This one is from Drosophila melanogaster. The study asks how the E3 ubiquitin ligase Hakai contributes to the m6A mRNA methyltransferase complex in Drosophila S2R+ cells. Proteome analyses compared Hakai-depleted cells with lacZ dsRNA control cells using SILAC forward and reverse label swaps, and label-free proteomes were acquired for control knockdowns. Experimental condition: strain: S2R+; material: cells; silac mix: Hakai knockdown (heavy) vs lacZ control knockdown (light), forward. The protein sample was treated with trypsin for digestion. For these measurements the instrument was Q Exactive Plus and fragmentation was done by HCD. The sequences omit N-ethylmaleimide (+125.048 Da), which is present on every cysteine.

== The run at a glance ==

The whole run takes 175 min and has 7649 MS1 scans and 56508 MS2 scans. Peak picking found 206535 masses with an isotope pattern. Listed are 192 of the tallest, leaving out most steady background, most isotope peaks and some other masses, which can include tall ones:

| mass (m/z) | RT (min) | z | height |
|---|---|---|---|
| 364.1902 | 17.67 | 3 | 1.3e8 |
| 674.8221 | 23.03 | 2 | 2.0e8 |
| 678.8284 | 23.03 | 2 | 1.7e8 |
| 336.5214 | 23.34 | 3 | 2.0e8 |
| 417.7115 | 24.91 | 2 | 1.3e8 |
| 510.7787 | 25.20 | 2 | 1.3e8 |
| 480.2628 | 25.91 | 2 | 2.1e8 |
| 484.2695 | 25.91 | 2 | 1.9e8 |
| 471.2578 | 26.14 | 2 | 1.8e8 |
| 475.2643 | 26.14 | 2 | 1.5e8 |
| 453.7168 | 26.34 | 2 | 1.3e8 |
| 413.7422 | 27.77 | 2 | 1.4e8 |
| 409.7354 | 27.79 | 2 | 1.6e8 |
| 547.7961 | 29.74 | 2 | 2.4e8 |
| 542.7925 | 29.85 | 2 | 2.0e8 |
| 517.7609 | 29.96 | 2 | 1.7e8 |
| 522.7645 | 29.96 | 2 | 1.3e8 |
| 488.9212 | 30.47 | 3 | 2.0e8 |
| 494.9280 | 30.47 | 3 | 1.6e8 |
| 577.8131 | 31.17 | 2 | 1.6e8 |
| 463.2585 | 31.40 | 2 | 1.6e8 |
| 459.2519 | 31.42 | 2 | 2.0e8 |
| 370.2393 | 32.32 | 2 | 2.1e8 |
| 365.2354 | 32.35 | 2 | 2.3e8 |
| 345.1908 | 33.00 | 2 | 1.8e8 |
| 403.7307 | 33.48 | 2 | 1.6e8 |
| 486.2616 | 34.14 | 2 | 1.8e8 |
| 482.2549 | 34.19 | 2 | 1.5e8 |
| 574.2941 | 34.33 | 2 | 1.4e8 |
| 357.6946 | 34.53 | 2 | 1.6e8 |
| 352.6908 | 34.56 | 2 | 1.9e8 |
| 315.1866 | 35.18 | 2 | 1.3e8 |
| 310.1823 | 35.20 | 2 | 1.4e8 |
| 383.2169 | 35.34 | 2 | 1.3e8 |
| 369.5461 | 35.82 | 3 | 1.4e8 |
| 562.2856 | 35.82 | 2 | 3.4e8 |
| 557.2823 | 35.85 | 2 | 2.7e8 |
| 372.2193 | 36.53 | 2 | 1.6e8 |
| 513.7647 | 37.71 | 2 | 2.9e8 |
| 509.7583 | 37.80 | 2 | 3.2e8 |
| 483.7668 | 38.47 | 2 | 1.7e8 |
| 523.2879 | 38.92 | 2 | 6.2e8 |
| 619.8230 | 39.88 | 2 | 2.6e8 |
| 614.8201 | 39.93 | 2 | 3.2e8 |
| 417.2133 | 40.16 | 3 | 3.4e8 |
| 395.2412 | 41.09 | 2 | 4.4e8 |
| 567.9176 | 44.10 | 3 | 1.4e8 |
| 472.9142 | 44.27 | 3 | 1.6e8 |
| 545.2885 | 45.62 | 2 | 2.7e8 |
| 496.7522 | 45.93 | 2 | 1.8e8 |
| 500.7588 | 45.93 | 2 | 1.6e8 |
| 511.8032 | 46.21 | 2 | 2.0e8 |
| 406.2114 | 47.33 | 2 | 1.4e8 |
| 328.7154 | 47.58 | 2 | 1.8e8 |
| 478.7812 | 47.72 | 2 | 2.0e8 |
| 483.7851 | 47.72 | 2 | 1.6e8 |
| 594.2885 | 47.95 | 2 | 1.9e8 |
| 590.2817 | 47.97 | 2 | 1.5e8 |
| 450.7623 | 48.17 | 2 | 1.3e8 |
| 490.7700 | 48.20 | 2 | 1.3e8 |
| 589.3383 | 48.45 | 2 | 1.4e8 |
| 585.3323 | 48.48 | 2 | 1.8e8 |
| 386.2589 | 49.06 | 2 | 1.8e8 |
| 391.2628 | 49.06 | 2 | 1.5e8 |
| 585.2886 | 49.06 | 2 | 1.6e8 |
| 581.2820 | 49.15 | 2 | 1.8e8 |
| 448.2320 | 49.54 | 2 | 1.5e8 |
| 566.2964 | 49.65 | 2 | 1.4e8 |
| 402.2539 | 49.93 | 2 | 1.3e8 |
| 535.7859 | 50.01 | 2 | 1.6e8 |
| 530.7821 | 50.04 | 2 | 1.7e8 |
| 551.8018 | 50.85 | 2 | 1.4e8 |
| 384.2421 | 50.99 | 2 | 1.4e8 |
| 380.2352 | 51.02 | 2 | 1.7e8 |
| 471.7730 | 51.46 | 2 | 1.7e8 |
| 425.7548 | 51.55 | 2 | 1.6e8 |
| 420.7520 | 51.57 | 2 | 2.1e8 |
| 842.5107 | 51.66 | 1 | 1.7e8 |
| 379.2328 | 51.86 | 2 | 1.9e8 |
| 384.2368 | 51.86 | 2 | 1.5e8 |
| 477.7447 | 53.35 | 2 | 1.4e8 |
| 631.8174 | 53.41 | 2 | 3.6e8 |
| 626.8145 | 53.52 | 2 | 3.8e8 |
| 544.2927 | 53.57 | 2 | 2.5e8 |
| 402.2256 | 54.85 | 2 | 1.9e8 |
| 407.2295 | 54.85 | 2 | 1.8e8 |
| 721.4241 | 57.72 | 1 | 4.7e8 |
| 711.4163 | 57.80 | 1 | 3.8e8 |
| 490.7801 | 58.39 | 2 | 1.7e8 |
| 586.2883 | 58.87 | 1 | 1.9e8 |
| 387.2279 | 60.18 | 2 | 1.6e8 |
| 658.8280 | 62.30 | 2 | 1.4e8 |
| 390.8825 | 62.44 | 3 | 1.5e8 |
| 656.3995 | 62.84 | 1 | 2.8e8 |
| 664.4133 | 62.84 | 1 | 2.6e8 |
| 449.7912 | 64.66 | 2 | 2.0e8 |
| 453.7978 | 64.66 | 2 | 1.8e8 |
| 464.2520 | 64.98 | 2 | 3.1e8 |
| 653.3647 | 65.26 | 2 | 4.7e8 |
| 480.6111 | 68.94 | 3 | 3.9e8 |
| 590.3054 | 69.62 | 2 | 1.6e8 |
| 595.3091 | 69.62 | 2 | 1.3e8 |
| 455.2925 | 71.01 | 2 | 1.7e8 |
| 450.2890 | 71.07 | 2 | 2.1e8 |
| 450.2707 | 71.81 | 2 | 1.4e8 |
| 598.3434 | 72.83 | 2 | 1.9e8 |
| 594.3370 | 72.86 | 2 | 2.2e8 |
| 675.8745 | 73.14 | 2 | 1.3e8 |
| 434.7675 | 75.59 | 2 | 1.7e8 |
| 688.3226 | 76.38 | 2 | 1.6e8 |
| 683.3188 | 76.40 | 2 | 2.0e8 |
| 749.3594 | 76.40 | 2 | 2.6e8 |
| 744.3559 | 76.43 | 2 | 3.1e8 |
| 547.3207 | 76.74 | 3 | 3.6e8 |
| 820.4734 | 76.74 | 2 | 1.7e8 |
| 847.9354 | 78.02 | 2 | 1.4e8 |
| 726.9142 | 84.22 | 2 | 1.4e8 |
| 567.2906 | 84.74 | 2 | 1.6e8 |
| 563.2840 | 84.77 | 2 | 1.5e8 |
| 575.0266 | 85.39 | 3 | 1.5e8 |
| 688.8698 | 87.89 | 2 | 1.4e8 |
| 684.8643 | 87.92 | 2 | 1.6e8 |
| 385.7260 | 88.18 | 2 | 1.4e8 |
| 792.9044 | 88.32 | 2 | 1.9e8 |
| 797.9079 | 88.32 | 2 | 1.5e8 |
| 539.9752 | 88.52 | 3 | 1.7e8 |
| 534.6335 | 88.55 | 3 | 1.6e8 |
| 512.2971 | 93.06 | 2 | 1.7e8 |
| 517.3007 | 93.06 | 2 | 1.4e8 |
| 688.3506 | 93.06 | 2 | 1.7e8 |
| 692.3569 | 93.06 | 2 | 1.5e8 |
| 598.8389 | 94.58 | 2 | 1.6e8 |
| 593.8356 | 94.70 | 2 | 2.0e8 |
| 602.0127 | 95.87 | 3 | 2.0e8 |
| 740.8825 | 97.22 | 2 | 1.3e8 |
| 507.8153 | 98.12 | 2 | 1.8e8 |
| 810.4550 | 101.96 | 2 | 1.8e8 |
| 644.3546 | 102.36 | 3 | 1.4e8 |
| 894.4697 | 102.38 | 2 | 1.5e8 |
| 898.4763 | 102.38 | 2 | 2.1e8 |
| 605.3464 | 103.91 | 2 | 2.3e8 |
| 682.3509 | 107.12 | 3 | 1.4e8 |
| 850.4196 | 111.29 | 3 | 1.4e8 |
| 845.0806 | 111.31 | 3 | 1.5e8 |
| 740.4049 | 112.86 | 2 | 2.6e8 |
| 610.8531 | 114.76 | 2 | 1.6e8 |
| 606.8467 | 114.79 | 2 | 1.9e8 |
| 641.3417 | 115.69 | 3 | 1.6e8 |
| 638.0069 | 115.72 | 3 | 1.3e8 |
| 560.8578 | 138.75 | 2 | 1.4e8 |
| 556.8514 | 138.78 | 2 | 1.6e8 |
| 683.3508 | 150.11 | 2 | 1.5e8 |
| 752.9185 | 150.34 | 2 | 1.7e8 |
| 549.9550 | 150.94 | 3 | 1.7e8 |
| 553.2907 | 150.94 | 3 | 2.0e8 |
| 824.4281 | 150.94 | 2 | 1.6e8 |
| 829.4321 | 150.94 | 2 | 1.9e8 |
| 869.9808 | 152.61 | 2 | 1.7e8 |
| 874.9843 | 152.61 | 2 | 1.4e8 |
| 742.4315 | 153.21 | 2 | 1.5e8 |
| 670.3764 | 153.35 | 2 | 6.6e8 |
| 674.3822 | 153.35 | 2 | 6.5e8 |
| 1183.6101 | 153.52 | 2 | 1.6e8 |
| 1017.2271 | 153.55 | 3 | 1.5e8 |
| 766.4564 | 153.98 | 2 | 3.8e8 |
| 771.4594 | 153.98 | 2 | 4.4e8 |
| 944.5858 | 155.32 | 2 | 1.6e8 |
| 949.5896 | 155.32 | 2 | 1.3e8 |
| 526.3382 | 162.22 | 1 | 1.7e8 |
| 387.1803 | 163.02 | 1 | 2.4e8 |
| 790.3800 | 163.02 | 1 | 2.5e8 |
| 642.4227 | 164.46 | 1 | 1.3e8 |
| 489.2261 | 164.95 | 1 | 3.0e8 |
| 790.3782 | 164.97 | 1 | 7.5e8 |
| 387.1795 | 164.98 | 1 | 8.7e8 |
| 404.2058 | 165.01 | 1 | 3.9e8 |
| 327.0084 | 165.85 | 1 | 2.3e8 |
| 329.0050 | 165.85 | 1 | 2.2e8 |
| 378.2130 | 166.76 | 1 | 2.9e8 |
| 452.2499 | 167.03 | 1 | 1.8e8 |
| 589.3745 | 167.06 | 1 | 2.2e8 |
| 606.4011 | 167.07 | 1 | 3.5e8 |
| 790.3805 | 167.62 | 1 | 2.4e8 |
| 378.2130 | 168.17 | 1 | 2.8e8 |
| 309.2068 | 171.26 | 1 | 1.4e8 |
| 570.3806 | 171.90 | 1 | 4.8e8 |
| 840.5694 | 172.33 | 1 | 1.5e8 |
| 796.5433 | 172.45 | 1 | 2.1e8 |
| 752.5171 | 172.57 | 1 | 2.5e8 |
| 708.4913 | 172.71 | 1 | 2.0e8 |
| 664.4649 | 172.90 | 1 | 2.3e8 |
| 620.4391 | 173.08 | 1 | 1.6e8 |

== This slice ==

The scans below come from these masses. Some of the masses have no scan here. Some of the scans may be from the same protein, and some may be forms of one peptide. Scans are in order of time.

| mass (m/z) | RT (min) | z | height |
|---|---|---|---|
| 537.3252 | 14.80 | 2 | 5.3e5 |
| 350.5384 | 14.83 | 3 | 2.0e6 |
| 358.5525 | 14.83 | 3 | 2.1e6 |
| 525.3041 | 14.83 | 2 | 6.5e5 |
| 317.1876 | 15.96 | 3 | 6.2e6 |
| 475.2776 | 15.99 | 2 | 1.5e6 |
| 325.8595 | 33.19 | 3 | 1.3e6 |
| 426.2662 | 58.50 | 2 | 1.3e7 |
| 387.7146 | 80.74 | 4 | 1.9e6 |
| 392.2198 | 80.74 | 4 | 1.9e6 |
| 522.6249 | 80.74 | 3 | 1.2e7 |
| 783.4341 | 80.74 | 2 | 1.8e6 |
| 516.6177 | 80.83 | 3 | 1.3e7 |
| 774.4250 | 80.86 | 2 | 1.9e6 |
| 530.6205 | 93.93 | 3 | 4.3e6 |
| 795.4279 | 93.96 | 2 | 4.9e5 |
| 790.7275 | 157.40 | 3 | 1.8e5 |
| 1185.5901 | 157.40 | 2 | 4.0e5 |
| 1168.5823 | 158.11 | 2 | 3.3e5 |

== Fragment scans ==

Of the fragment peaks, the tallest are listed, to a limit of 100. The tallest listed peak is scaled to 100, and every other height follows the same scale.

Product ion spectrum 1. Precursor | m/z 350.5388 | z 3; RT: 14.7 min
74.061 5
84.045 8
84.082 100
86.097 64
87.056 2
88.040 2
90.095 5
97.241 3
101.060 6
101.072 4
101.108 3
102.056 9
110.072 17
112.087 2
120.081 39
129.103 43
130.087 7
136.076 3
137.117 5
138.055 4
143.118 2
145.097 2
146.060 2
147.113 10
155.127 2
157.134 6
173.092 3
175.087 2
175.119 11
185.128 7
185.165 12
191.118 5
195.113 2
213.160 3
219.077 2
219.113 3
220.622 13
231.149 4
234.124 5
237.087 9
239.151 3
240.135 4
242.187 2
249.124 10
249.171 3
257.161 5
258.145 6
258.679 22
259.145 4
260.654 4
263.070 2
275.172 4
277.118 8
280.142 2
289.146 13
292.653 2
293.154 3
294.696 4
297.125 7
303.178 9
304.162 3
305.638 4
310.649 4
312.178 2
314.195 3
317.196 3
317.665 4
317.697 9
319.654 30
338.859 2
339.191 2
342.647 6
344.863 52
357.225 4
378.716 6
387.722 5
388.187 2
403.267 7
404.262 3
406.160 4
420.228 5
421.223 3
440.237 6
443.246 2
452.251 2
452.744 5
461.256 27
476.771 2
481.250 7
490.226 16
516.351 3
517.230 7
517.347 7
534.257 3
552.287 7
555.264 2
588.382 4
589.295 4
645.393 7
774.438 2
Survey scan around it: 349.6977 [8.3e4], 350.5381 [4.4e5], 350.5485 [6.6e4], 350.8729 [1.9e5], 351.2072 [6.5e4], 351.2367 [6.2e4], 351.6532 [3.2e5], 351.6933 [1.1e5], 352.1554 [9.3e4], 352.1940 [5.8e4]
Assignment: KFEELKQK
Match confidence: 0.99
From: Polyadenylate-binding protein (pAbp, P21187)
Identified fragments: 74.061 -> y(1)²⁺; 84.045 -> E-H2O immonium; 84.082 -> K-NH3 immonium; 86.097 -> L/I immonium; 101.072 -> Q immonium; 101.108 -> a(1); 102.056 -> E immonium; 120.081 -> F immonium; 129.103 -> y(1)-H2O; 130.087 -> y(1)-NH3; 147.113 -> y(1); 257.161 -> y(2)-H2O; 258.145 -> y(2)-NH3; 258.679 -> y(4)²⁺; 259.145 -> b(2)-NH3; 275.172 -> y(2); 314.195 -> y(5)-H2O²⁺; 344.863 -> parent-NH3³⁺; 378.716 -> y(6)-H2O²⁺; 387.722 -> y(6)²⁺; 388.187 -> b(3)-NH3; 403.267 -> y(3); 406.160 -> int. FEE; 443.246 -> b(7)-H2O²⁺; 452.251 -> b(7)²⁺; 452.744 -> y(7)-NH3²⁺; 461.256 -> y(7)²⁺; 516.351 -> y(4); 517.230 -> b(4)-NH3; 534.257 -> b(4); 645.393 -> y(5); 774.438 -> y(6)

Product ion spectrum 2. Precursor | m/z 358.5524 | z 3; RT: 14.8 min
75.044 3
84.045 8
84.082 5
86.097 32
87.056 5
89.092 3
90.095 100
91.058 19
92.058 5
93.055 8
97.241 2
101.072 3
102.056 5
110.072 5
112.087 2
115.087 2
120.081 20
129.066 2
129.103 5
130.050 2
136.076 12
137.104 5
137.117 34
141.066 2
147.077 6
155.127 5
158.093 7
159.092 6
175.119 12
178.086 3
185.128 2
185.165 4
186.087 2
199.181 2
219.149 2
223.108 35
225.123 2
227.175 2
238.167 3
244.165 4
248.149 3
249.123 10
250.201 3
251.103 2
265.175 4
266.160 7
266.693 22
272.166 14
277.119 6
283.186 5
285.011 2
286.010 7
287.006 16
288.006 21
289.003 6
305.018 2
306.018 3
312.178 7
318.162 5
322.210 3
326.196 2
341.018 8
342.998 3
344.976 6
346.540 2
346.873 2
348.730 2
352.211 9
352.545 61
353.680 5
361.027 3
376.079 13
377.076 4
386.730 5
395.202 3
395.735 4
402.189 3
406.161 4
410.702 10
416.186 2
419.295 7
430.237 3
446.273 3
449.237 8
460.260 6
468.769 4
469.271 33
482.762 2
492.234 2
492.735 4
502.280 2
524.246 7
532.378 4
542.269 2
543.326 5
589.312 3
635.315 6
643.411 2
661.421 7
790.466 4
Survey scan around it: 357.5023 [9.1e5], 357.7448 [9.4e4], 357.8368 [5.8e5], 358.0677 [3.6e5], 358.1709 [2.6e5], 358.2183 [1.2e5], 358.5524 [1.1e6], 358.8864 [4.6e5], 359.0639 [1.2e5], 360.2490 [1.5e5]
Assignment: K(+8.01)FEELK(+8.01)QK(+8.01)
Match confidence: 0.99
From: Polyadenylate-binding protein (pAbp, P21187)
Identified fragments: 84.045 -> E-H2O immonium; 86.097 -> L/I immonium; 101.072 -> Q immonium; 102.056 -> E immonium; 120.081 -> F immonium; 137.117 -> y(1)-H2O; 155.127 -> y(1); 265.175 -> y(2)-H2O; 266.160 -> y(2)-NH3; 266.693 -> y(4)²⁺; 283.186 -> y(2); 322.210 -> y(5)-H2O²⁺; 352.545 -> parent-H2O³⁺; 386.730 -> y(6)-H2O²⁺; 395.735 -> y(6)²⁺; 406.161 -> int. FEE; 419.295 -> y(3); 460.260 -> b(7)²⁺; 469.271 -> y(7)²⁺; 532.378 -> y(4); 542.269 -> b(4); 643.411 -> y(5)-H2O; 661.421 -> y(5); 790.466 -> y(6)

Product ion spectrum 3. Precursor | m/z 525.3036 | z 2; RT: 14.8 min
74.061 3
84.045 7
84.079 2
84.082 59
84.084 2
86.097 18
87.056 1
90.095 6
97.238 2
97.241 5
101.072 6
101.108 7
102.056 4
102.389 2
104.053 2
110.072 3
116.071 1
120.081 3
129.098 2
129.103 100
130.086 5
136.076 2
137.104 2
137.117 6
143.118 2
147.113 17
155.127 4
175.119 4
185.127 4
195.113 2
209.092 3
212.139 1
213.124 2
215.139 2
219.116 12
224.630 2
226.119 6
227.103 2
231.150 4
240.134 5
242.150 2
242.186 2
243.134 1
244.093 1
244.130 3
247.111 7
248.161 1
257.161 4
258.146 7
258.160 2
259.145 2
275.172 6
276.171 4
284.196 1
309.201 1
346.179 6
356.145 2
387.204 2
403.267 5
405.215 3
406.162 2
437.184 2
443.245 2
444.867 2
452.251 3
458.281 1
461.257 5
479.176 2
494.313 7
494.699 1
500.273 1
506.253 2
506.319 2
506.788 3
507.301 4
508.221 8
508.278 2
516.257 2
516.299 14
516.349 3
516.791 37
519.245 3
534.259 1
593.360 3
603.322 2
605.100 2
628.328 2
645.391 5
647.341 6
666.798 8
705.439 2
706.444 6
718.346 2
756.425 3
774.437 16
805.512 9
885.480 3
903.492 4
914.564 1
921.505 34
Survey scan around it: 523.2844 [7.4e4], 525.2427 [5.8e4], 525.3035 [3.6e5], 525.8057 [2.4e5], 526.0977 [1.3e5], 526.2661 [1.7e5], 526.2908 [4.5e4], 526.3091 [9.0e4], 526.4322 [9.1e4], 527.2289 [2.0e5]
The same neutral mass as scan 1, in a different charge state and at about the same time. Shared peaks include that scan's b(7)²⁺, y(1), y(2), y(3), y(4), y(5), y(6) and y(7)²⁺.
Assignment: KFEELKQK
Match confidence: 0.99
From: Polyadenylate-binding protein (pAbp, P21187)
Identified fragments: 84.045 -> E-H2O immonium; 84.082 -> K-NH3 immonium; 86.097 -> L/I immonium; 101.072 -> Q immonium; 101.108 -> a(1); 102.056 -> E immonium; 120.081 -> F immonium; 129.103 -> y(1)-H2O; 130.086 -> y(1)-NH3; 147.113 -> y(1); 257.161 -> y(2)-H2O; 258.146 -> y(2)-NH3; 258.160 -> b(2)-H2O; 259.145 -> b(2)-NH3; 275.172 -> y(2); 276.171 -> b(2); 387.204 -> b(3)-H2O; 403.267 -> y(3); 405.215 -> b(3); 406.162 -> int. FEE; 443.245 -> b(7)-H2O²⁺; 452.251 -> b(7)²⁺; 461.257 -> y(7)²⁺; 500.273 -> int. EELK; 516.299 -> parent-H2O²⁺; 516.349 -> y(4); 516.791 -> parent-NH3²⁺; 519.245 -> int. FEEL; 534.259 -> b(4); 645.391 -> y(5); 647.341 -> b(5); 756.425 -> y(6)-H2O; 774.437 -> y(6); 885.480 -> b(7)-H2O; 903.492 -> b(7); 921.505 -> y(7)

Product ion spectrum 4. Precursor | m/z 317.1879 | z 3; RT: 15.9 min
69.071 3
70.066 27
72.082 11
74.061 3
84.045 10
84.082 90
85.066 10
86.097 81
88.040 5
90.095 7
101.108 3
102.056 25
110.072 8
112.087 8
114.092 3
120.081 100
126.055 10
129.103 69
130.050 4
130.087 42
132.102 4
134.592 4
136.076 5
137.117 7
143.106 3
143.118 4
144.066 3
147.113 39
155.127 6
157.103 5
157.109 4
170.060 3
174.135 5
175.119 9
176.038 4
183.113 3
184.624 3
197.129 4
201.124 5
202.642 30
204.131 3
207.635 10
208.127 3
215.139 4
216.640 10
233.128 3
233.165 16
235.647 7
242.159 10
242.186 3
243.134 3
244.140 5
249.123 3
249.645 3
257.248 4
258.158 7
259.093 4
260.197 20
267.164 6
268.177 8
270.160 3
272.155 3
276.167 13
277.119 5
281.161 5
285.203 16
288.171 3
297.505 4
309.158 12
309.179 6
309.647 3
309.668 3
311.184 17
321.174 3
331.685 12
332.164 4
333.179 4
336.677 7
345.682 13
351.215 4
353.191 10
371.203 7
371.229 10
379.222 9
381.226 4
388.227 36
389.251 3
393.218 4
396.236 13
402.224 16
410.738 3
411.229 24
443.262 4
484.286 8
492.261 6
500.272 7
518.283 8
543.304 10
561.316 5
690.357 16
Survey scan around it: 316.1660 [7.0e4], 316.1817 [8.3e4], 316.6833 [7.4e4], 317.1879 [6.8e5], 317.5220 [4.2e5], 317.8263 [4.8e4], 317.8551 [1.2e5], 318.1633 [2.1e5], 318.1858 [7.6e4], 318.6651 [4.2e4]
Assignment: RKFEELK
Match confidence: 0.95
From: Polyadenylate-binding protein (pAbp, P21187)
Identified fragments: 74.061 -> y(1)²⁺; 84.045 -> E-H2O immonium; 84.082 -> K-NH3 immonium; 86.097 -> L/I immonium; 101.108 -> K immonium; 102.056 -> E immonium; 112.087 -> R-NH3 immonium; 120.081 -> F immonium; 129.103 -> y(1)-H2O; 130.087 -> y(1)-NH3; 134.592 -> b(2)-NH3²⁺; 143.106 -> b(2)²⁺; 147.113 -> y(1); 207.635 -> b(3)-H2O²⁺; 208.127 -> b(3)-NH3²⁺; 215.139 -> int. EL-CO; 216.640 -> b(3)²⁺; 242.186 -> y(2)-H2O; 243.134 -> int. EL; 249.123 -> int. FE-CO; 259.093 -> int. EE; 260.197 -> y(2); 268.177 -> b(2)-NH3; 272.155 -> b(4)-H2O²⁺; 277.119 -> int. FE; 281.161 -> b(4)²⁺; 285.203 -> b(2); 311.184 -> parent-H2O³⁺; 333.179 -> y(5)²⁺; 336.677 -> b(5)-H2O²⁺; 345.682 -> b(5)²⁺; 371.229 -> y(3)-H2O; 393.218 -> b(6)-H2O²⁺; 402.224 -> b(6)²⁺; 500.272 -> y(4)-H2O; 518.283 -> y(4); 543.304 -> b(4)-H2O; 561.316 -> b(4); 690.357 -> b(5)

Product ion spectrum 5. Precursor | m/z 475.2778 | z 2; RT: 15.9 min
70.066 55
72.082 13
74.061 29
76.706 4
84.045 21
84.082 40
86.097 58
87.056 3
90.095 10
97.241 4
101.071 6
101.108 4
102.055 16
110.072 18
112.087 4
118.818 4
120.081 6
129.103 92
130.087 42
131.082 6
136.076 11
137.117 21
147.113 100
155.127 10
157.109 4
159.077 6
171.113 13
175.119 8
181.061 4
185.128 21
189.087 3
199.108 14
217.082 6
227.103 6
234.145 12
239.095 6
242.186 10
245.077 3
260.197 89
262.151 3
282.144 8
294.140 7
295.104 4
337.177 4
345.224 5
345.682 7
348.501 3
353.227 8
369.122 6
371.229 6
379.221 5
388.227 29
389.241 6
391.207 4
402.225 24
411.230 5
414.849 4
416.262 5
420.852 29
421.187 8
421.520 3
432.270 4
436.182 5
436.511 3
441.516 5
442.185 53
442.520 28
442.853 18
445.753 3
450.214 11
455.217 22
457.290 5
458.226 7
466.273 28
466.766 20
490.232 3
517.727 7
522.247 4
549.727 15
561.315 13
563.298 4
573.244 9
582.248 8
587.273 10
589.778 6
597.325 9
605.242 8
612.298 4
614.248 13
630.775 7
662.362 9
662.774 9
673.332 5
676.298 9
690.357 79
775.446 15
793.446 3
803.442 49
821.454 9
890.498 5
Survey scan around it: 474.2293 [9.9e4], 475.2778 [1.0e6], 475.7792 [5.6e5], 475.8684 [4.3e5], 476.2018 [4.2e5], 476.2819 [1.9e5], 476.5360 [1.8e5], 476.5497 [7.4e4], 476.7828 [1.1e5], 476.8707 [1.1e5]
Same neutral mass as scan 4, at another charge and at about the same time. Recurring here: that scan's b(4), b(5), b(5)²⁺, b(6)²⁺, y(1) and y(2).
Assignment: RKFEELK
Match confidence: 0.98
From: Polyadenylate-binding protein (pAbp, P21187)
Identified fragments: 84.045 -> E-H2O immonium; 84.082 -> K-NH3 immonium; 86.097 -> L/I immonium; 101.108 -> K immonium; 102.055 -> E immonium; 112.087 -> R-NH3 immonium; 120.081 -> F immonium; 129.103 -> y(1)-H2O; 130.087 -> y(1)-NH3; 147.113 -> y(1); 242.186 -> y(2)-H2O; 260.197 -> y(2); 345.682 -> b(5)²⁺; 371.229 -> y(3)-H2O; 389.241 -> y(3); 402.225 -> b(6)²⁺; 432.270 -> b(3); 466.273 -> parent-H2O²⁺; 466.766 -> parent-NH3²⁺; 561.315 -> b(4); 662.362 -> a(5); 673.332 -> b(5)-NH3; 690.357 -> b(5); 775.446 -> a(6); 793.446 -> y(6); 803.442 -> b(6)

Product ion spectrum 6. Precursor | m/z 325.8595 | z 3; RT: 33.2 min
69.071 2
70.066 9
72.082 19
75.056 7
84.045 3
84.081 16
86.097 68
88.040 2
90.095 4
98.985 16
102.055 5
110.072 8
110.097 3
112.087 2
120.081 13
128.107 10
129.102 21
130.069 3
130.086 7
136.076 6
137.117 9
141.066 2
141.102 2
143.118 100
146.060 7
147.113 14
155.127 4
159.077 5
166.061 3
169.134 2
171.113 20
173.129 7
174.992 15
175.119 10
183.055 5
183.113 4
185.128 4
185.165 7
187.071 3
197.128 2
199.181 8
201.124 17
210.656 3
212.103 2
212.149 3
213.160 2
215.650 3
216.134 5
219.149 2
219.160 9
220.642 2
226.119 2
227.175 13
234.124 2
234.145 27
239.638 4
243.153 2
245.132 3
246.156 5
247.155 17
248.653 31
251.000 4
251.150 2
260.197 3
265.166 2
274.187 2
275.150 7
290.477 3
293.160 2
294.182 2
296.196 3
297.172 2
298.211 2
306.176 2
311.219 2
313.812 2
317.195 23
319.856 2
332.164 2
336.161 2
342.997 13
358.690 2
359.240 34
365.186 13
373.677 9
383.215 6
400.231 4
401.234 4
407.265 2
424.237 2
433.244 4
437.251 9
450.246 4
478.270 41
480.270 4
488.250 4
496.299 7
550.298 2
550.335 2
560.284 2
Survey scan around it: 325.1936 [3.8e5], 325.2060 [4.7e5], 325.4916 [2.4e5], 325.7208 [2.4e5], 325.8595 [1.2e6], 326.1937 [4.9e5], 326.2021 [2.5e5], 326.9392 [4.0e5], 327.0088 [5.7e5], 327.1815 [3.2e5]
Assignment: no confident match

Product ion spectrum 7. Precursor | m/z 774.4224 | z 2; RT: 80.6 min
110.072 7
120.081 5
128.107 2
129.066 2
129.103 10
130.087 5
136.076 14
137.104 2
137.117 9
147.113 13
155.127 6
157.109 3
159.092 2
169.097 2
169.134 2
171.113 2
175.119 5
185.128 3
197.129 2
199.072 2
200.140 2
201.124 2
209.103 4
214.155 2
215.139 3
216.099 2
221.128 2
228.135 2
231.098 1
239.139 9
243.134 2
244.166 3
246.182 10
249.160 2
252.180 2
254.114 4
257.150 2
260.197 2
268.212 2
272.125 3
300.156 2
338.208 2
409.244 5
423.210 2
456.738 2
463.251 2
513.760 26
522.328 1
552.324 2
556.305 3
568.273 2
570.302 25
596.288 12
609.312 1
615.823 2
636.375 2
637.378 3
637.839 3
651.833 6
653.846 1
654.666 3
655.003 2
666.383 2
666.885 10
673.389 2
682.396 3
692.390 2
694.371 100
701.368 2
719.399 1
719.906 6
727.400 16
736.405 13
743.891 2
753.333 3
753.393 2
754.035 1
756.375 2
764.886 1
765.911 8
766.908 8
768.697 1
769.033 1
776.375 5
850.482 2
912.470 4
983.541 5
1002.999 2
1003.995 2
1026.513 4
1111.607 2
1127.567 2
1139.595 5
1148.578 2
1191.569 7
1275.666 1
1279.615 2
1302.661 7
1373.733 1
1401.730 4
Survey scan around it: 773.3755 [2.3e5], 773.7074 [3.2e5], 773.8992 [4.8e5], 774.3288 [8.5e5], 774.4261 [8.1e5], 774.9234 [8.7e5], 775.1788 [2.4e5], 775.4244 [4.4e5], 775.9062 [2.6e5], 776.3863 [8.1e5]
Assignment: RHESVFGVNLYVK
Match confidence: 0.99
From: Polyadenylate-binding protein (pAbp, P21187)
Identified fragments: 110.072 -> H immonium; 120.081 -> F immonium; 129.103 -> y(1)-H2O; 130.087 -> y(1)-NH3; 136.076 -> Y immonium; 147.113 -> y(1); 246.182 -> y(2); 409.244 -> y(3); 423.210 -> b(3); 456.738 -> b(8)²⁺; 513.760 -> b(9)²⁺; 522.328 -> y(4); 570.302 -> b(10)²⁺; 609.312 -> b(5); 636.375 -> y(5); 651.833 -> b(11)²⁺; 701.368 -> b(12)²⁺; 756.375 -> b(6); 765.911 -> parent-NH3²⁺; 912.470 -> b(8); 1026.513 -> b(9); 1111.607 -> a(10); 1139.595 -> b(10); 1302.661 -> b(11); 1373.733 -> y(12)-H2O; 1401.730 -> b(12)

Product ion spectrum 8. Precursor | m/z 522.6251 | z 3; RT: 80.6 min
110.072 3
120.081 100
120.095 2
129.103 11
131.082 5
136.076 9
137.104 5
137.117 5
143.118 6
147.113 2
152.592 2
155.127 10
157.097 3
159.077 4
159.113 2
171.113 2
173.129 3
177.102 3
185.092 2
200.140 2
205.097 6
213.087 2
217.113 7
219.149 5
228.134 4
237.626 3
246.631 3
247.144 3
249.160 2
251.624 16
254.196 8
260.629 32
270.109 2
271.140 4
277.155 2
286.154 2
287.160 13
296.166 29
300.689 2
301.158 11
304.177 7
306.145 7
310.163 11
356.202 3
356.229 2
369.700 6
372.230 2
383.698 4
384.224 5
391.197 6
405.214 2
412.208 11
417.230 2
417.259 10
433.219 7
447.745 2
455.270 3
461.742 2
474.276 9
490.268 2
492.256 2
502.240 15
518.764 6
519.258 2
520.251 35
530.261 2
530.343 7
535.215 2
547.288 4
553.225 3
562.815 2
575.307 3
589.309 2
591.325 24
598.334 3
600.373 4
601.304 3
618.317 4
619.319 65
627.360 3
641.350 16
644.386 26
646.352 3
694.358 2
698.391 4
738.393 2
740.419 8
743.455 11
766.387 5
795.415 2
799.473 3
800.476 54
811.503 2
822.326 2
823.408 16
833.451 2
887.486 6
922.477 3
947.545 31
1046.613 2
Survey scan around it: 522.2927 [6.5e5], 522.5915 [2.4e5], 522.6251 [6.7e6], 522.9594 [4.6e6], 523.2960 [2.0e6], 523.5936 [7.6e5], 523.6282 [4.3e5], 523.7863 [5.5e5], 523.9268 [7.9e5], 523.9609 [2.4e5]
Assignment: R(+10.01)HESVFGVNLYVK(+8.01)
Match confidence: 0.99
From: Polyadenylate-binding protein (pAbp, P21187)
Identified fragments: 110.072 -> H immonium; 120.081 -> F immonium; 129.103 -> int. GV-CO; 136.076 -> Y immonium; 137.117 -> y(1)-H2O; 152.592 -> b(2)²⁺; 155.127 -> y(1); 157.097 -> int. GV; 177.102 -> int. FG-CO; 200.140 -> int. NL-CO; 205.097 -> int. FG; 217.113 -> b(3)²⁺; 219.149 -> int. VF-CO; 228.134 -> int. NL; 247.144 -> int. VF; 249.160 -> int. LY-CO; 251.624 -> b(4)-H2O²⁺; 254.196 -> y(2); 260.629 -> b(4)²⁺; 271.140 -> int. GVN; 277.155 -> int. LY; 301.158 -> b(5)-H2O²⁺; 304.177 -> b(2); 310.163 -> b(5)²⁺; 372.230 -> y(6)²⁺; 383.698 -> b(6)²⁺; 384.224 -> int. GVNL; 391.197 -> int. NLY; 412.208 -> b(7)²⁺; 417.259 -> y(3); 433.219 -> b(3); 461.742 -> b(8)²⁺; 474.276 -> y(8)²⁺; 490.268 -> int. VNLY; 492.256 -> a(4); 502.240 -> b(4)-H2O; 518.764 -> b(9)²⁺; 520.251 -> b(4); 530.343 -> y(4); 575.307 -> b(10)²⁺; 591.325 -> a(5); 601.304 -> b(5)-H2O; 619.319 -> b(5); 627.360 -> y(5)-NH3; 644.386 -> y(5); 738.393 -> a(6); 743.455 -> y(6); 766.387 -> b(6); 795.415 -> a(7); 800.476 -> y(7); 823.408 -> b(7); 922.477 -> b(8); 947.545 -> y(8); 1046.613 -> y(9)

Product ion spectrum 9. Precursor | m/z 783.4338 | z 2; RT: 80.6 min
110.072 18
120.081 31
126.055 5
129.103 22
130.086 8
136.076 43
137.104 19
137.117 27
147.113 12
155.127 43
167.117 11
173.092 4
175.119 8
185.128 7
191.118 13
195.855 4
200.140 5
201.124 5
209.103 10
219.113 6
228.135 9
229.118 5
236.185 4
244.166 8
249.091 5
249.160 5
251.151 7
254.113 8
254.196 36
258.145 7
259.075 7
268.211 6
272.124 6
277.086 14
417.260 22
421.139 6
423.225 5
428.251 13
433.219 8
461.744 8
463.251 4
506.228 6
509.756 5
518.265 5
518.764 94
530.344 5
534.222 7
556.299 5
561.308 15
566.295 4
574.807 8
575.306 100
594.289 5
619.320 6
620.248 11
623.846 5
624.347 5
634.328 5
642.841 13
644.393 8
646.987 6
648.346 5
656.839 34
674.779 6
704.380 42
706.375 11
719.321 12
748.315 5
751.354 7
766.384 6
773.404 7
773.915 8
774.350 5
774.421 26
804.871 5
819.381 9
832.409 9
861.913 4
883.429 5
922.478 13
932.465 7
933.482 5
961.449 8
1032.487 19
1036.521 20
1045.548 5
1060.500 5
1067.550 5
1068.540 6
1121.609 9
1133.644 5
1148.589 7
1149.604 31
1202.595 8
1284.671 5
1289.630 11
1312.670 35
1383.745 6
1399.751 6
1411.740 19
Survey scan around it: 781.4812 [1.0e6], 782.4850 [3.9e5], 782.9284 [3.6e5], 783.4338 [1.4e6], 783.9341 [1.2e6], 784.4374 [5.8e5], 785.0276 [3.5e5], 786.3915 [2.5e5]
The same neutral mass as scan 8, at another charge and at about the same time. The peaks in common include that scan's b(8)²⁺, b(9)²⁺, b(10)²⁺, y(1), y(2), y(3), y(4) and y(5).
Assignment: R(+10.01)HESVFGVNLYVK(+8.01)
Match confidence: 0.99
From: Polyadenylate-binding protein (pAbp, P21187)
Identified fragments: 110.072 -> H immonium; 120.081 -> F immonium; 136.076 -> Y immonium; 137.117 -> y(1)-H2O; 155.127 -> y(1); 200.140 -> int. NL-CO; 228.135 -> int. NL; 236.185 -> y(2)-H2O; 254.196 -> y(2); 417.260 -> y(3); 433.219 -> b(3); 461.744 -> b(8)²⁺; 509.756 -> b(9)-H2O²⁺; 518.764 -> b(9)²⁺; 530.344 -> y(4); 575.306 -> b(10)²⁺; 619.320 -> b(5); 644.393 -> y(5); 656.839 -> b(11)²⁺; 706.375 -> b(12)²⁺; 766.384 -> b(6); 774.421 -> parent-H2O²⁺; 922.478 -> b(8); 1036.521 -> b(9); 1121.609 -> a(10); 1133.644 -> y(10); 1149.604 -> b(10); 1284.671 -> a(11); 1312.670 -> b(11); 1383.745 -> a(12); 1399.751 -> y(12); 1411.740 -> b(12)

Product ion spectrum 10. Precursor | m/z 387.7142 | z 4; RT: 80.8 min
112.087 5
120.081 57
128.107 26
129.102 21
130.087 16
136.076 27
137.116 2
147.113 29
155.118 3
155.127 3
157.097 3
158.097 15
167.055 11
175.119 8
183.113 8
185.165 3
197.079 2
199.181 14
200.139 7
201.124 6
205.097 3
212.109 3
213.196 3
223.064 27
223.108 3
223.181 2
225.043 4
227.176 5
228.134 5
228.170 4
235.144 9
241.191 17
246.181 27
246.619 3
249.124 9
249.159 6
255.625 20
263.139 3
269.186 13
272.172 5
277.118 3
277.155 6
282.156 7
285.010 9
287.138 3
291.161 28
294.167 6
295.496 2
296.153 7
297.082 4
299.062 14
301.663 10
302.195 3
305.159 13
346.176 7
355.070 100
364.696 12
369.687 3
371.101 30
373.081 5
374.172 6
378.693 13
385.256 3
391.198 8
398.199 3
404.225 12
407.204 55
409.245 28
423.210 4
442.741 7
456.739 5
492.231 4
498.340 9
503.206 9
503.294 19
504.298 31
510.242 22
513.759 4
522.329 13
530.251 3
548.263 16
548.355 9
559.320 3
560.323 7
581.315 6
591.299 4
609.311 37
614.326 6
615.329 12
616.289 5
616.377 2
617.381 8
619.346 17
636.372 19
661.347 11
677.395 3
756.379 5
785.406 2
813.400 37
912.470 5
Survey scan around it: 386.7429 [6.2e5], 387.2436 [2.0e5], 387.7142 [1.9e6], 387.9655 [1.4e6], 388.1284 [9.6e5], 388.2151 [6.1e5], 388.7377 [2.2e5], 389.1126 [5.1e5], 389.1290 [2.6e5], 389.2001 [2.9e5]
The same neutral mass as scan 7, in a different charge state and at about the same time. Shared peaks include scan 7's b(8), b(8)²⁺, b(9)²⁺, y(1), y(2), y(3), y(4) and y(5).
Assignment: RHESVFGVNLYVK
Match confidence: 0.99
From: Polyadenylate-binding protein (pAbp, P21187)
Identified fragments: 112.087 -> R-NH3 immonium; 120.081 -> F immonium; 129.102 -> y(1)-H2O; 130.087 -> y(1)-NH3; 136.076 -> Y immonium; 147.113 -> y(1); 157.097 -> int. GV; 200.139 -> int. NL-CO; 205.097 -> int. FG; 212.109 -> b(3)²⁺; 228.134 -> int. NL; 228.170 -> y(2)-H2O; 235.144 -> int. YV-CO; 246.181 -> y(2); 246.619 -> b(4)-H2O²⁺; 249.159 -> int. LY-CO; 255.625 -> b(4)²⁺; 263.139 -> int. YV; 277.155 -> int. LY; 294.167 -> b(2); 296.153 -> b(5)-H2O²⁺; 305.159 -> b(5)²⁺; 369.687 -> b(6)-H2O²⁺; 378.693 -> b(6)²⁺; 391.198 -> int. NLY; 398.199 -> b(7)-H2O²⁺; 407.204 -> b(7)²⁺; 409.245 -> y(3); 423.210 -> b(3); 456.739 -> b(8)²⁺; 492.231 -> b(4)-H2O; 510.242 -> b(4); 513.759 -> b(9)²⁺; 522.329 -> y(4); 581.315 -> a(5); 591.299 -> b(5)-H2O; 609.311 -> b(5); 619.346 -> y(5)-NH3; 636.372 -> y(5); 756.379 -> b(6); 785.406 -> a(7); 813.400 -> b(7); 912.470 -> b(8)

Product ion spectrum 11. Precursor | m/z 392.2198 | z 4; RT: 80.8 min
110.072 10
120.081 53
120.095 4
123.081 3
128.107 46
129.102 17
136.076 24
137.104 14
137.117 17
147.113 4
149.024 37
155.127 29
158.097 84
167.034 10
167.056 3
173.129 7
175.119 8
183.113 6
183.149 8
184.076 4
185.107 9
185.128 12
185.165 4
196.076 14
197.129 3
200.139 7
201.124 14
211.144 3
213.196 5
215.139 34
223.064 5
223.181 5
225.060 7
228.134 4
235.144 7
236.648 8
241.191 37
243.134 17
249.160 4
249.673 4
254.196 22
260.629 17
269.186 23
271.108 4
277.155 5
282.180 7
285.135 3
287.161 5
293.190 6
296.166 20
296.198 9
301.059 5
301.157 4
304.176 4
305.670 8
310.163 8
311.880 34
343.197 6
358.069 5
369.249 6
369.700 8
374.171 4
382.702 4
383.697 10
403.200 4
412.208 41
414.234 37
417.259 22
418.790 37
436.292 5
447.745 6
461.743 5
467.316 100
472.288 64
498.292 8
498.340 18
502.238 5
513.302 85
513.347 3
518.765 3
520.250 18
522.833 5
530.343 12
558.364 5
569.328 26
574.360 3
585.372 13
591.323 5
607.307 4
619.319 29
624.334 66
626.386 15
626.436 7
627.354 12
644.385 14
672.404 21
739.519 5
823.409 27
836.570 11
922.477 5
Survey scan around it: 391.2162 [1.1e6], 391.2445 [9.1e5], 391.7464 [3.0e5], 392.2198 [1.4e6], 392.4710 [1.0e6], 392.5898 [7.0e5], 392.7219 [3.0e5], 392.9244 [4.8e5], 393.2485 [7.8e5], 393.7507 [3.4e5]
Same neutral mass as scan 9, at another charge and at about the same time. Shared peaks include that scan's b(8), b(8)²⁺, b(9)²⁺, y(1), y(2), y(3), y(4) and y(5).
Assignment: R(+10.01)HESVFGVNLYVK(+8.01)
Match confidence: 0.99
From: Polyadenylate-binding protein (pAbp, P21187)
Identified fragments: 110.072 -> H immonium; 120.081 -> F immonium; 136.076 -> Y immonium; 137.117 -> y(1)-H2O; 155.127 -> y(1); 254.196 -> y(2); 260.629 -> b(4)²⁺; 301.157 -> b(5)-H2O²⁺; 304.176 -> b(2); 310.163 -> b(5)²⁺; 383.697 -> b(6)²⁺; 403.200 -> b(7)-H2O²⁺; 412.208 -> b(7)²⁺; 417.259 -> y(3); 461.743 -> b(8)²⁺; 502.238 -> b(4)-H2O; 518.765 -> b(9)²⁺; 520.250 -> b(4); 530.343 -> y(4); 591.323 -> a(5); 619.319 -> b(5); 627.354 -> y(5)-NH3; 644.385 -> y(5); 823.409 -> b(7); 922.477 -> b(8)

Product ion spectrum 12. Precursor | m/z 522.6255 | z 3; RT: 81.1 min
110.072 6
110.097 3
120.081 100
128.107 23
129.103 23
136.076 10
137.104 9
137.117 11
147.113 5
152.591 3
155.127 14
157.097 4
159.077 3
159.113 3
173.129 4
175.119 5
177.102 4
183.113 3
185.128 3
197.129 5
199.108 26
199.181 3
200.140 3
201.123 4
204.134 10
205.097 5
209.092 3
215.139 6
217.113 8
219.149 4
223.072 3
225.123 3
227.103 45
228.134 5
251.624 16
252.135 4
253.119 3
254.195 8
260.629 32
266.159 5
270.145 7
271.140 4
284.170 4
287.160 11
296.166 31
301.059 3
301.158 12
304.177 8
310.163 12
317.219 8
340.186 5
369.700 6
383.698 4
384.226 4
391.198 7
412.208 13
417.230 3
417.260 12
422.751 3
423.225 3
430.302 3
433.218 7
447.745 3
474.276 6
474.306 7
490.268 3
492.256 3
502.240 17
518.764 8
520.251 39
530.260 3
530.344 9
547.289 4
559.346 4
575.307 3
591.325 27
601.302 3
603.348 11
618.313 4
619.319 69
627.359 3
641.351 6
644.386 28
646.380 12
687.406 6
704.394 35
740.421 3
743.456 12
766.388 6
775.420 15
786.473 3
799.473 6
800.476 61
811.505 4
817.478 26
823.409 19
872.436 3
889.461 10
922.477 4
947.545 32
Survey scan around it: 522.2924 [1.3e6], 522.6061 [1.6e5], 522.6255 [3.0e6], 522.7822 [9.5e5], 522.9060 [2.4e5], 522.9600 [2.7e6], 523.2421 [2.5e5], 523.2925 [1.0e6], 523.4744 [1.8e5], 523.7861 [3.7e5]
Same precursor as scan 8 and at about the same time. Recurring here: that scan's y(2), y(3), y(4), y(5), y(6), y(7), y(8) and y(8)²⁺.
Assignment: R(+10.01)HESVFGVNLYVK(+8.01)
Match confidence: 0.99
From: Polyadenylate-binding protein (pAbp, P21187)
Identified fragments: 110.072 -> H immonium; 120.081 -> F immonium; 129.103 -> int. GV-CO; 136.076 -> Y immonium; 137.117 -> y(1)-H2O; 152.591 -> b(2)²⁺; 155.127 -> y(1); 157.097 -> int. GV; 177.102 -> int. FG-CO; 200.140 -> int. NL-CO; 205.097 -> int. FG; 217.113 -> b(3)²⁺; 228.134 -> int. NL; 251.624 -> b(4)-H2O²⁺; 254.195 -> y(2); 260.629 -> b(4)²⁺; 271.140 -> int. GVN; 301.158 -> b(5)-H2O²⁺; 304.177 -> b(2); 310.163 -> b(5)²⁺; 383.698 -> b(6)²⁺; 384.226 -> int. GVNL; 391.198 -> int. NLY; 412.208 -> b(7)²⁺; 417.260 -> y(3); 433.218 -> b(3); 474.276 -> y(8)²⁺; 490.268 -> int. VNLY; 492.256 -> a(4); 502.240 -> b(4)-H2O; 518.764 -> b(9)²⁺; 520.251 -> b(4); 530.344 -> y(4); 575.307 -> b(10)²⁺; 591.325 -> a(5); 601.302 -> b(5)-H2O; 619.319 -> b(5); 627.359 -> y(5)-NH3; 644.386 -> y(5); 743.456 -> y(6); 766.388 -> b(6); 800.476 -> y(7); 823.409 -> b(7); 922.477 -> b(8); 947.545 -> y(8)

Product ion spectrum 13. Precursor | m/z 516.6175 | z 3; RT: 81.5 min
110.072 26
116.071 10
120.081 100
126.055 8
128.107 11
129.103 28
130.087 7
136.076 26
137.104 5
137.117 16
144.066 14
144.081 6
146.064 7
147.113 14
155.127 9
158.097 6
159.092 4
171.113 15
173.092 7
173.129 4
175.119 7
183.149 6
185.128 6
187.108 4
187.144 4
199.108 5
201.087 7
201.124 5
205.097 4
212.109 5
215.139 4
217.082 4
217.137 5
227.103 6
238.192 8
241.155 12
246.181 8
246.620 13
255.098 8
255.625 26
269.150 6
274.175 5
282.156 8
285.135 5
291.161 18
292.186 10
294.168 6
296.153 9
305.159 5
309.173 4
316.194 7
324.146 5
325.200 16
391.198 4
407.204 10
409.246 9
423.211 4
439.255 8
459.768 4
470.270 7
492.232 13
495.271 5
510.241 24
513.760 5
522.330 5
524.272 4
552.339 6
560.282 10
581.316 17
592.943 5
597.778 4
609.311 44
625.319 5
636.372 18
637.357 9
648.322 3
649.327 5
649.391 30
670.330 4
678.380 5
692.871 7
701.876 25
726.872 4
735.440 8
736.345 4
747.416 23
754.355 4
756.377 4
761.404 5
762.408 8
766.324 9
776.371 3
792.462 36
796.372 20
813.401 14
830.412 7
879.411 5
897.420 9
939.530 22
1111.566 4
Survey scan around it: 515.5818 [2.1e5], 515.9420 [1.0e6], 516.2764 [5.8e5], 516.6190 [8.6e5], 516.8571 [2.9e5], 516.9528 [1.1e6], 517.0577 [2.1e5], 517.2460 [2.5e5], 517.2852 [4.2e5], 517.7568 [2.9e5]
Same neutral mass as scan 7, at another charge. The peaks in common include that scan's b(5), b(6), b(9)²⁺, y(1), y(2), y(3), y(4) and y(5).
Assignment: RHESVFGVNLYVK
Match confidence: 0.99
From: Polyadenylate-binding protein (pAbp, P21187)
Identified fragments: 110.072 -> H immonium; 120.081 -> F immonium; 129.103 -> y(1)-H2O; 130.087 -> y(1)-NH3; 136.076 -> Y immonium; 147.113 -> y(1); 187.108 -> int. SV; 205.097 -> int. FG; 212.109 -> b(3)²⁺; 217.082 -> int. ES; 246.181 -> y(2); 246.620 -> b(4)-H2O²⁺; 255.625 -> b(4)²⁺; 294.168 -> b(2); 296.153 -> b(5)-H2O²⁺; 305.159 -> b(5)²⁺; 391.198 -> int. NLY; 407.204 -> b(7)²⁺; 409.246 -> y(3); 423.211 -> b(3); 470.270 -> y(8)²⁺; 492.232 -> b(4)-H2O; 510.241 -> b(4); 513.760 -> b(9)²⁺; 522.330 -> y(4); 581.316 -> a(5); 609.311 -> b(5); 636.372 -> y(5); 735.440 -> y(6); 756.377 -> b(6); 792.462 -> y(7); 796.372 -> b(7)-NH3; 813.401 -> b(7); 939.530 -> y(8)

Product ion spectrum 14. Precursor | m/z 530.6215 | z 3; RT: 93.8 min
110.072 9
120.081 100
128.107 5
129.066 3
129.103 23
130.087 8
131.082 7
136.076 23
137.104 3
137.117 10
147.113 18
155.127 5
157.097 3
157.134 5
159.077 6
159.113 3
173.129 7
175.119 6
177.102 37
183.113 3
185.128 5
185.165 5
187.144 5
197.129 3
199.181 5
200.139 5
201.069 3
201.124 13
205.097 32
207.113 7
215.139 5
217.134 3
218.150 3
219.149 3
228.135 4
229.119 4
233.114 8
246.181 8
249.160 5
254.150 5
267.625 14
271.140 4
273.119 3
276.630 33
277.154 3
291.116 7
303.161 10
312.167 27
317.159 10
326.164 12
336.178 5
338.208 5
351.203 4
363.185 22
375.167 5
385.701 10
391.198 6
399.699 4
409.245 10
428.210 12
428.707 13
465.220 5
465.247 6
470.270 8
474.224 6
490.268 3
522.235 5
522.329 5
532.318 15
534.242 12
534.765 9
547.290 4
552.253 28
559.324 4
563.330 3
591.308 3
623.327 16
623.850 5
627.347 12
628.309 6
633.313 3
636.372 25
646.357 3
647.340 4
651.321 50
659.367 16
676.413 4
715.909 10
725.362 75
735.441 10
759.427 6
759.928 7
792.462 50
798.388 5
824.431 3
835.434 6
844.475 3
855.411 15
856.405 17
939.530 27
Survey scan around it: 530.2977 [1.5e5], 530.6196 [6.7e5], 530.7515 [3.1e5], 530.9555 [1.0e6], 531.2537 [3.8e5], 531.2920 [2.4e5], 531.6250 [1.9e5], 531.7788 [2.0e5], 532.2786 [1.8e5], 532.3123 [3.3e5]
Against scan 13, the neutral mass is about 42.01 Da heavier. The peaks in common include scan 13's y(2), y(3), y(4), y(5), y(6), y(7), y(8) and y(8)²⁺. Shifted by that mass, divided by the ion's charge: scan 13's b(2) to 336.178, b(3) to 465.220, b(3)²⁺ to 233.114, b(4) to 552.253, b(4)²⁺ to 276.630.
Assignment: (+42.01)-RHESVFGVNLYVK
Match confidence: 0.85
From: Polyadenylate-binding protein (pAbp, P21187)
Identified fragments: 110.072 -> H immonium; 120.081 -> F immonium; 129.103 -> y(1)-H2O; 130.087 -> y(1)-NH3; 136.076 -> Y immonium; 147.113 -> y(1); 157.097 -> int. GV; 177.102 -> int. FG-CO; 200.139 -> int. NL-CO; 205.097 -> int. FG; 228.135 -> int. NL; 233.114 -> b(3)²⁺; 246.181 -> y(2); 249.160 -> int. LY-CO; 267.625 -> b(4)-H2O²⁺; 271.140 -> int. GVN; 276.630 -> b(4)²⁺; 277.154 -> int. LY; 317.159 -> b(5)-H2O²⁺; 326.164 -> b(5)²⁺; 336.178 -> b(2); 391.198 -> int. NLY; 399.699 -> b(6)²⁺; 409.245 -> y(3); 428.210 -> b(7)²⁺; 428.707 -> b(7)²⁺ iso1; 465.220 -> b(3); 470.270 -> y(8)²⁺; 490.268 -> int. VNLY; 522.329 -> y(4); 534.242 -> b(4)-H2O; 534.765 -> b(9)²⁺; 552.253 -> b(4); 591.308 -> b(10)²⁺; 623.327 -> a(5); 633.313 -> b(5)-H2O; 636.372 -> y(5); 651.321 -> b(5); 735.441 -> y(6); 792.462 -> y(7); 798.388 -> b(6); 855.411 -> b(7); 939.530 -> y(8)

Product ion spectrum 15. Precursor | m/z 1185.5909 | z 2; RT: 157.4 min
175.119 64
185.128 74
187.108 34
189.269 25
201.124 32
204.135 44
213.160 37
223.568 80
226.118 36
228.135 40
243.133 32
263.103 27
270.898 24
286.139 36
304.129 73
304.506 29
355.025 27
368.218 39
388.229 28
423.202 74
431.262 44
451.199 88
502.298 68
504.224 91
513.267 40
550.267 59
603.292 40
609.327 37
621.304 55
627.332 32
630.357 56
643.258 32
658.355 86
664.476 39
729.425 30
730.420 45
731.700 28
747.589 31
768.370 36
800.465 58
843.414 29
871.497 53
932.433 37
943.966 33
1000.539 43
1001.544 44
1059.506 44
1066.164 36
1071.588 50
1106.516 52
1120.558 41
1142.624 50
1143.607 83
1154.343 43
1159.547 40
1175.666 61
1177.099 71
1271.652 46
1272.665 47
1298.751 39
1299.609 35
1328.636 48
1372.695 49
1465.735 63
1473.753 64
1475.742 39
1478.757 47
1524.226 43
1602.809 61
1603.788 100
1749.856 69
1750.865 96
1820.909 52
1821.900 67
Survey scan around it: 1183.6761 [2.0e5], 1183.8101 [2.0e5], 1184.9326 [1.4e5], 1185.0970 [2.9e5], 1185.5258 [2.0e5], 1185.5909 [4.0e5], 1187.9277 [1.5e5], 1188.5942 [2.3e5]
Assignment: (+42.01)-GFGFVAFETTEAAEAAVQALNGK
Match confidence: 0.85
From: Polyadenylate-binding protein (pAbp, P21187)
Identified fragments: 187.108 -> y(2)-NH3; 204.135 -> y(2); 304.129 -> b(3); 423.202 -> a(4); 431.262 -> y(4); 451.199 -> b(4); 502.298 -> y(5); 550.267 -> b(5); 603.292 -> b(6)-H2O; 621.304 -> b(6); 627.332 -> y(13)-H2O²⁺; 630.357 -> y(6); 729.425 -> y(7); 768.370 -> b(7); 800.465 -> y(8); 871.497 -> y(9); 1000.539 -> y(10); 1001.544 -> y(10) iso1; 1071.588 -> y(11); 1142.624 -> y(12); 1271.652 -> y(13); 1272.665 -> y(13) iso1; 1299.609 -> b(12); 1372.695 -> y(14); 1473.753 -> y(15); 1602.809 -> y(16); 1749.856 -> y(17); 1750.865 -> y(17) iso1; 1820.909 -> y(18); 1821.900 -> y(18) iso1

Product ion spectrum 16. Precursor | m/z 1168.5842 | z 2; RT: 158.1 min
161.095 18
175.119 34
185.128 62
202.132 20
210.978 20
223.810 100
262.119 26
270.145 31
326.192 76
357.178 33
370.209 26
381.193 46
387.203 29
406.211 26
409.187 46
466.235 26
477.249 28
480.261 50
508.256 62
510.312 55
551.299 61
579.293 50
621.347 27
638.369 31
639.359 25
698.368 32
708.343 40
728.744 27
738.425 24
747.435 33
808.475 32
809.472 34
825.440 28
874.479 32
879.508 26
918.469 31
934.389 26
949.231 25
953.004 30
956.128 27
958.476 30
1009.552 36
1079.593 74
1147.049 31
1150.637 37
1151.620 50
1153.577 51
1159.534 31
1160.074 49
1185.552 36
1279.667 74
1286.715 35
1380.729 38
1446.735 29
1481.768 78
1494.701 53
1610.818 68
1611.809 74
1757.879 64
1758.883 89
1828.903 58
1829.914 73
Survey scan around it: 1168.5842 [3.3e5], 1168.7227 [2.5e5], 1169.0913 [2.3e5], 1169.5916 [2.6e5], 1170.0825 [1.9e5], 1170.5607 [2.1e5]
Assignment: GFGFVAFETTEAAEAAVQALNGK(+8.01)
Match confidence: 0.99
From: Polyadenylate-binding protein (pAbp, P21187)
Identified fragments: 262.119 -> b(3); 326.192 -> y(3); 370.209 -> int. AAVQ; 381.193 -> a(4); 409.187 -> b(4); 480.261 -> a(5); 508.256 -> b(5); 510.312 -> y(5); 551.299 -> a(6); 579.293 -> b(6); 621.347 -> y(6)-NH3; 638.369 -> y(6); 708.343 -> b(7)-H2O; 808.475 -> y(8); 879.508 -> y(9); 1079.593 -> y(11); 1150.637 -> y(12); 1160.074 -> parent-NH3²⁺; 1279.667 -> y(13); 1380.729 -> y(14); 1481.768 -> y(15); 1610.818 -> y(16); 1611.809 -> y(16) iso1; 1757.879 -> y(17); 1758.883 -> y(17) iso1; 1828.903 -> y(18); 1829.914 -> y(18) iso1

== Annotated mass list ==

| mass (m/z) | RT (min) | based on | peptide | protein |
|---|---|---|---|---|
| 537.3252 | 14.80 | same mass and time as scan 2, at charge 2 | K(+8.01)FEELK(+8.01)QK(+8.01) | pAbp |
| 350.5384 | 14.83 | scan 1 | KFEELKQK | pAbp |
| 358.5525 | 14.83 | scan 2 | K(+8.01)FEELK(+8.01)QK(+8.01) | pAbp |
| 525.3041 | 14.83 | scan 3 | KFEELKQK | pAbp |
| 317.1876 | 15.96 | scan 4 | RKFEELK | pAbp |
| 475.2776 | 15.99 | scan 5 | RKFEELK | pAbp |
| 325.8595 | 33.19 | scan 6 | no label | - |
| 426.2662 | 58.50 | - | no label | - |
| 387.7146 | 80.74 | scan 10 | RHESVFGVNLYVK | pAbp |
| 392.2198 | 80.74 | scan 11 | R(+10.01)HESVFGVNLYVK(+8.01) | pAbp |
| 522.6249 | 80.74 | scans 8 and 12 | R(+10.01)HESVFGVNLYVK(+8.01) | pAbp |
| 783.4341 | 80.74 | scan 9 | R(+10.01)HESVFGVNLYVK(+8.01) | pAbp |
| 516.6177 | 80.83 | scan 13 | RHESVFGVNLYVK | pAbp |
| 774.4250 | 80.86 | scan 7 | RHESVFGVNLYVK | pAbp |
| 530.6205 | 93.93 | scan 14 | (+42.01)-RHESVFGVNLYVK | pAbp |
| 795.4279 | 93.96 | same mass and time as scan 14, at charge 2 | (+42.01)-RHESVFGVNLYVK | pAbp |
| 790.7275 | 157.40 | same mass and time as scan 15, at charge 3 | (+42.01)-GFGFVAFETTEAAEAAVQALNGK | pAbp |
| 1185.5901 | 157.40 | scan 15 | (+42.01)-GFGFVAFETTEAAEAAVQALNGK | pAbp |
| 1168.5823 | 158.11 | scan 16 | GFGFVAFETTEAAEAAVQALNGK(+8.01) | pAbp |

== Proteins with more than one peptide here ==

- Scans 1, 2, 3, 4, 5, 7, 8, 9, 10, 11, 12, 13, 14, 15 and 16: 4 peptides of Polyadenylate-binding protein (pAbp, P21187). These scans cover residues 224-246 and 271-292 of its 634 residues.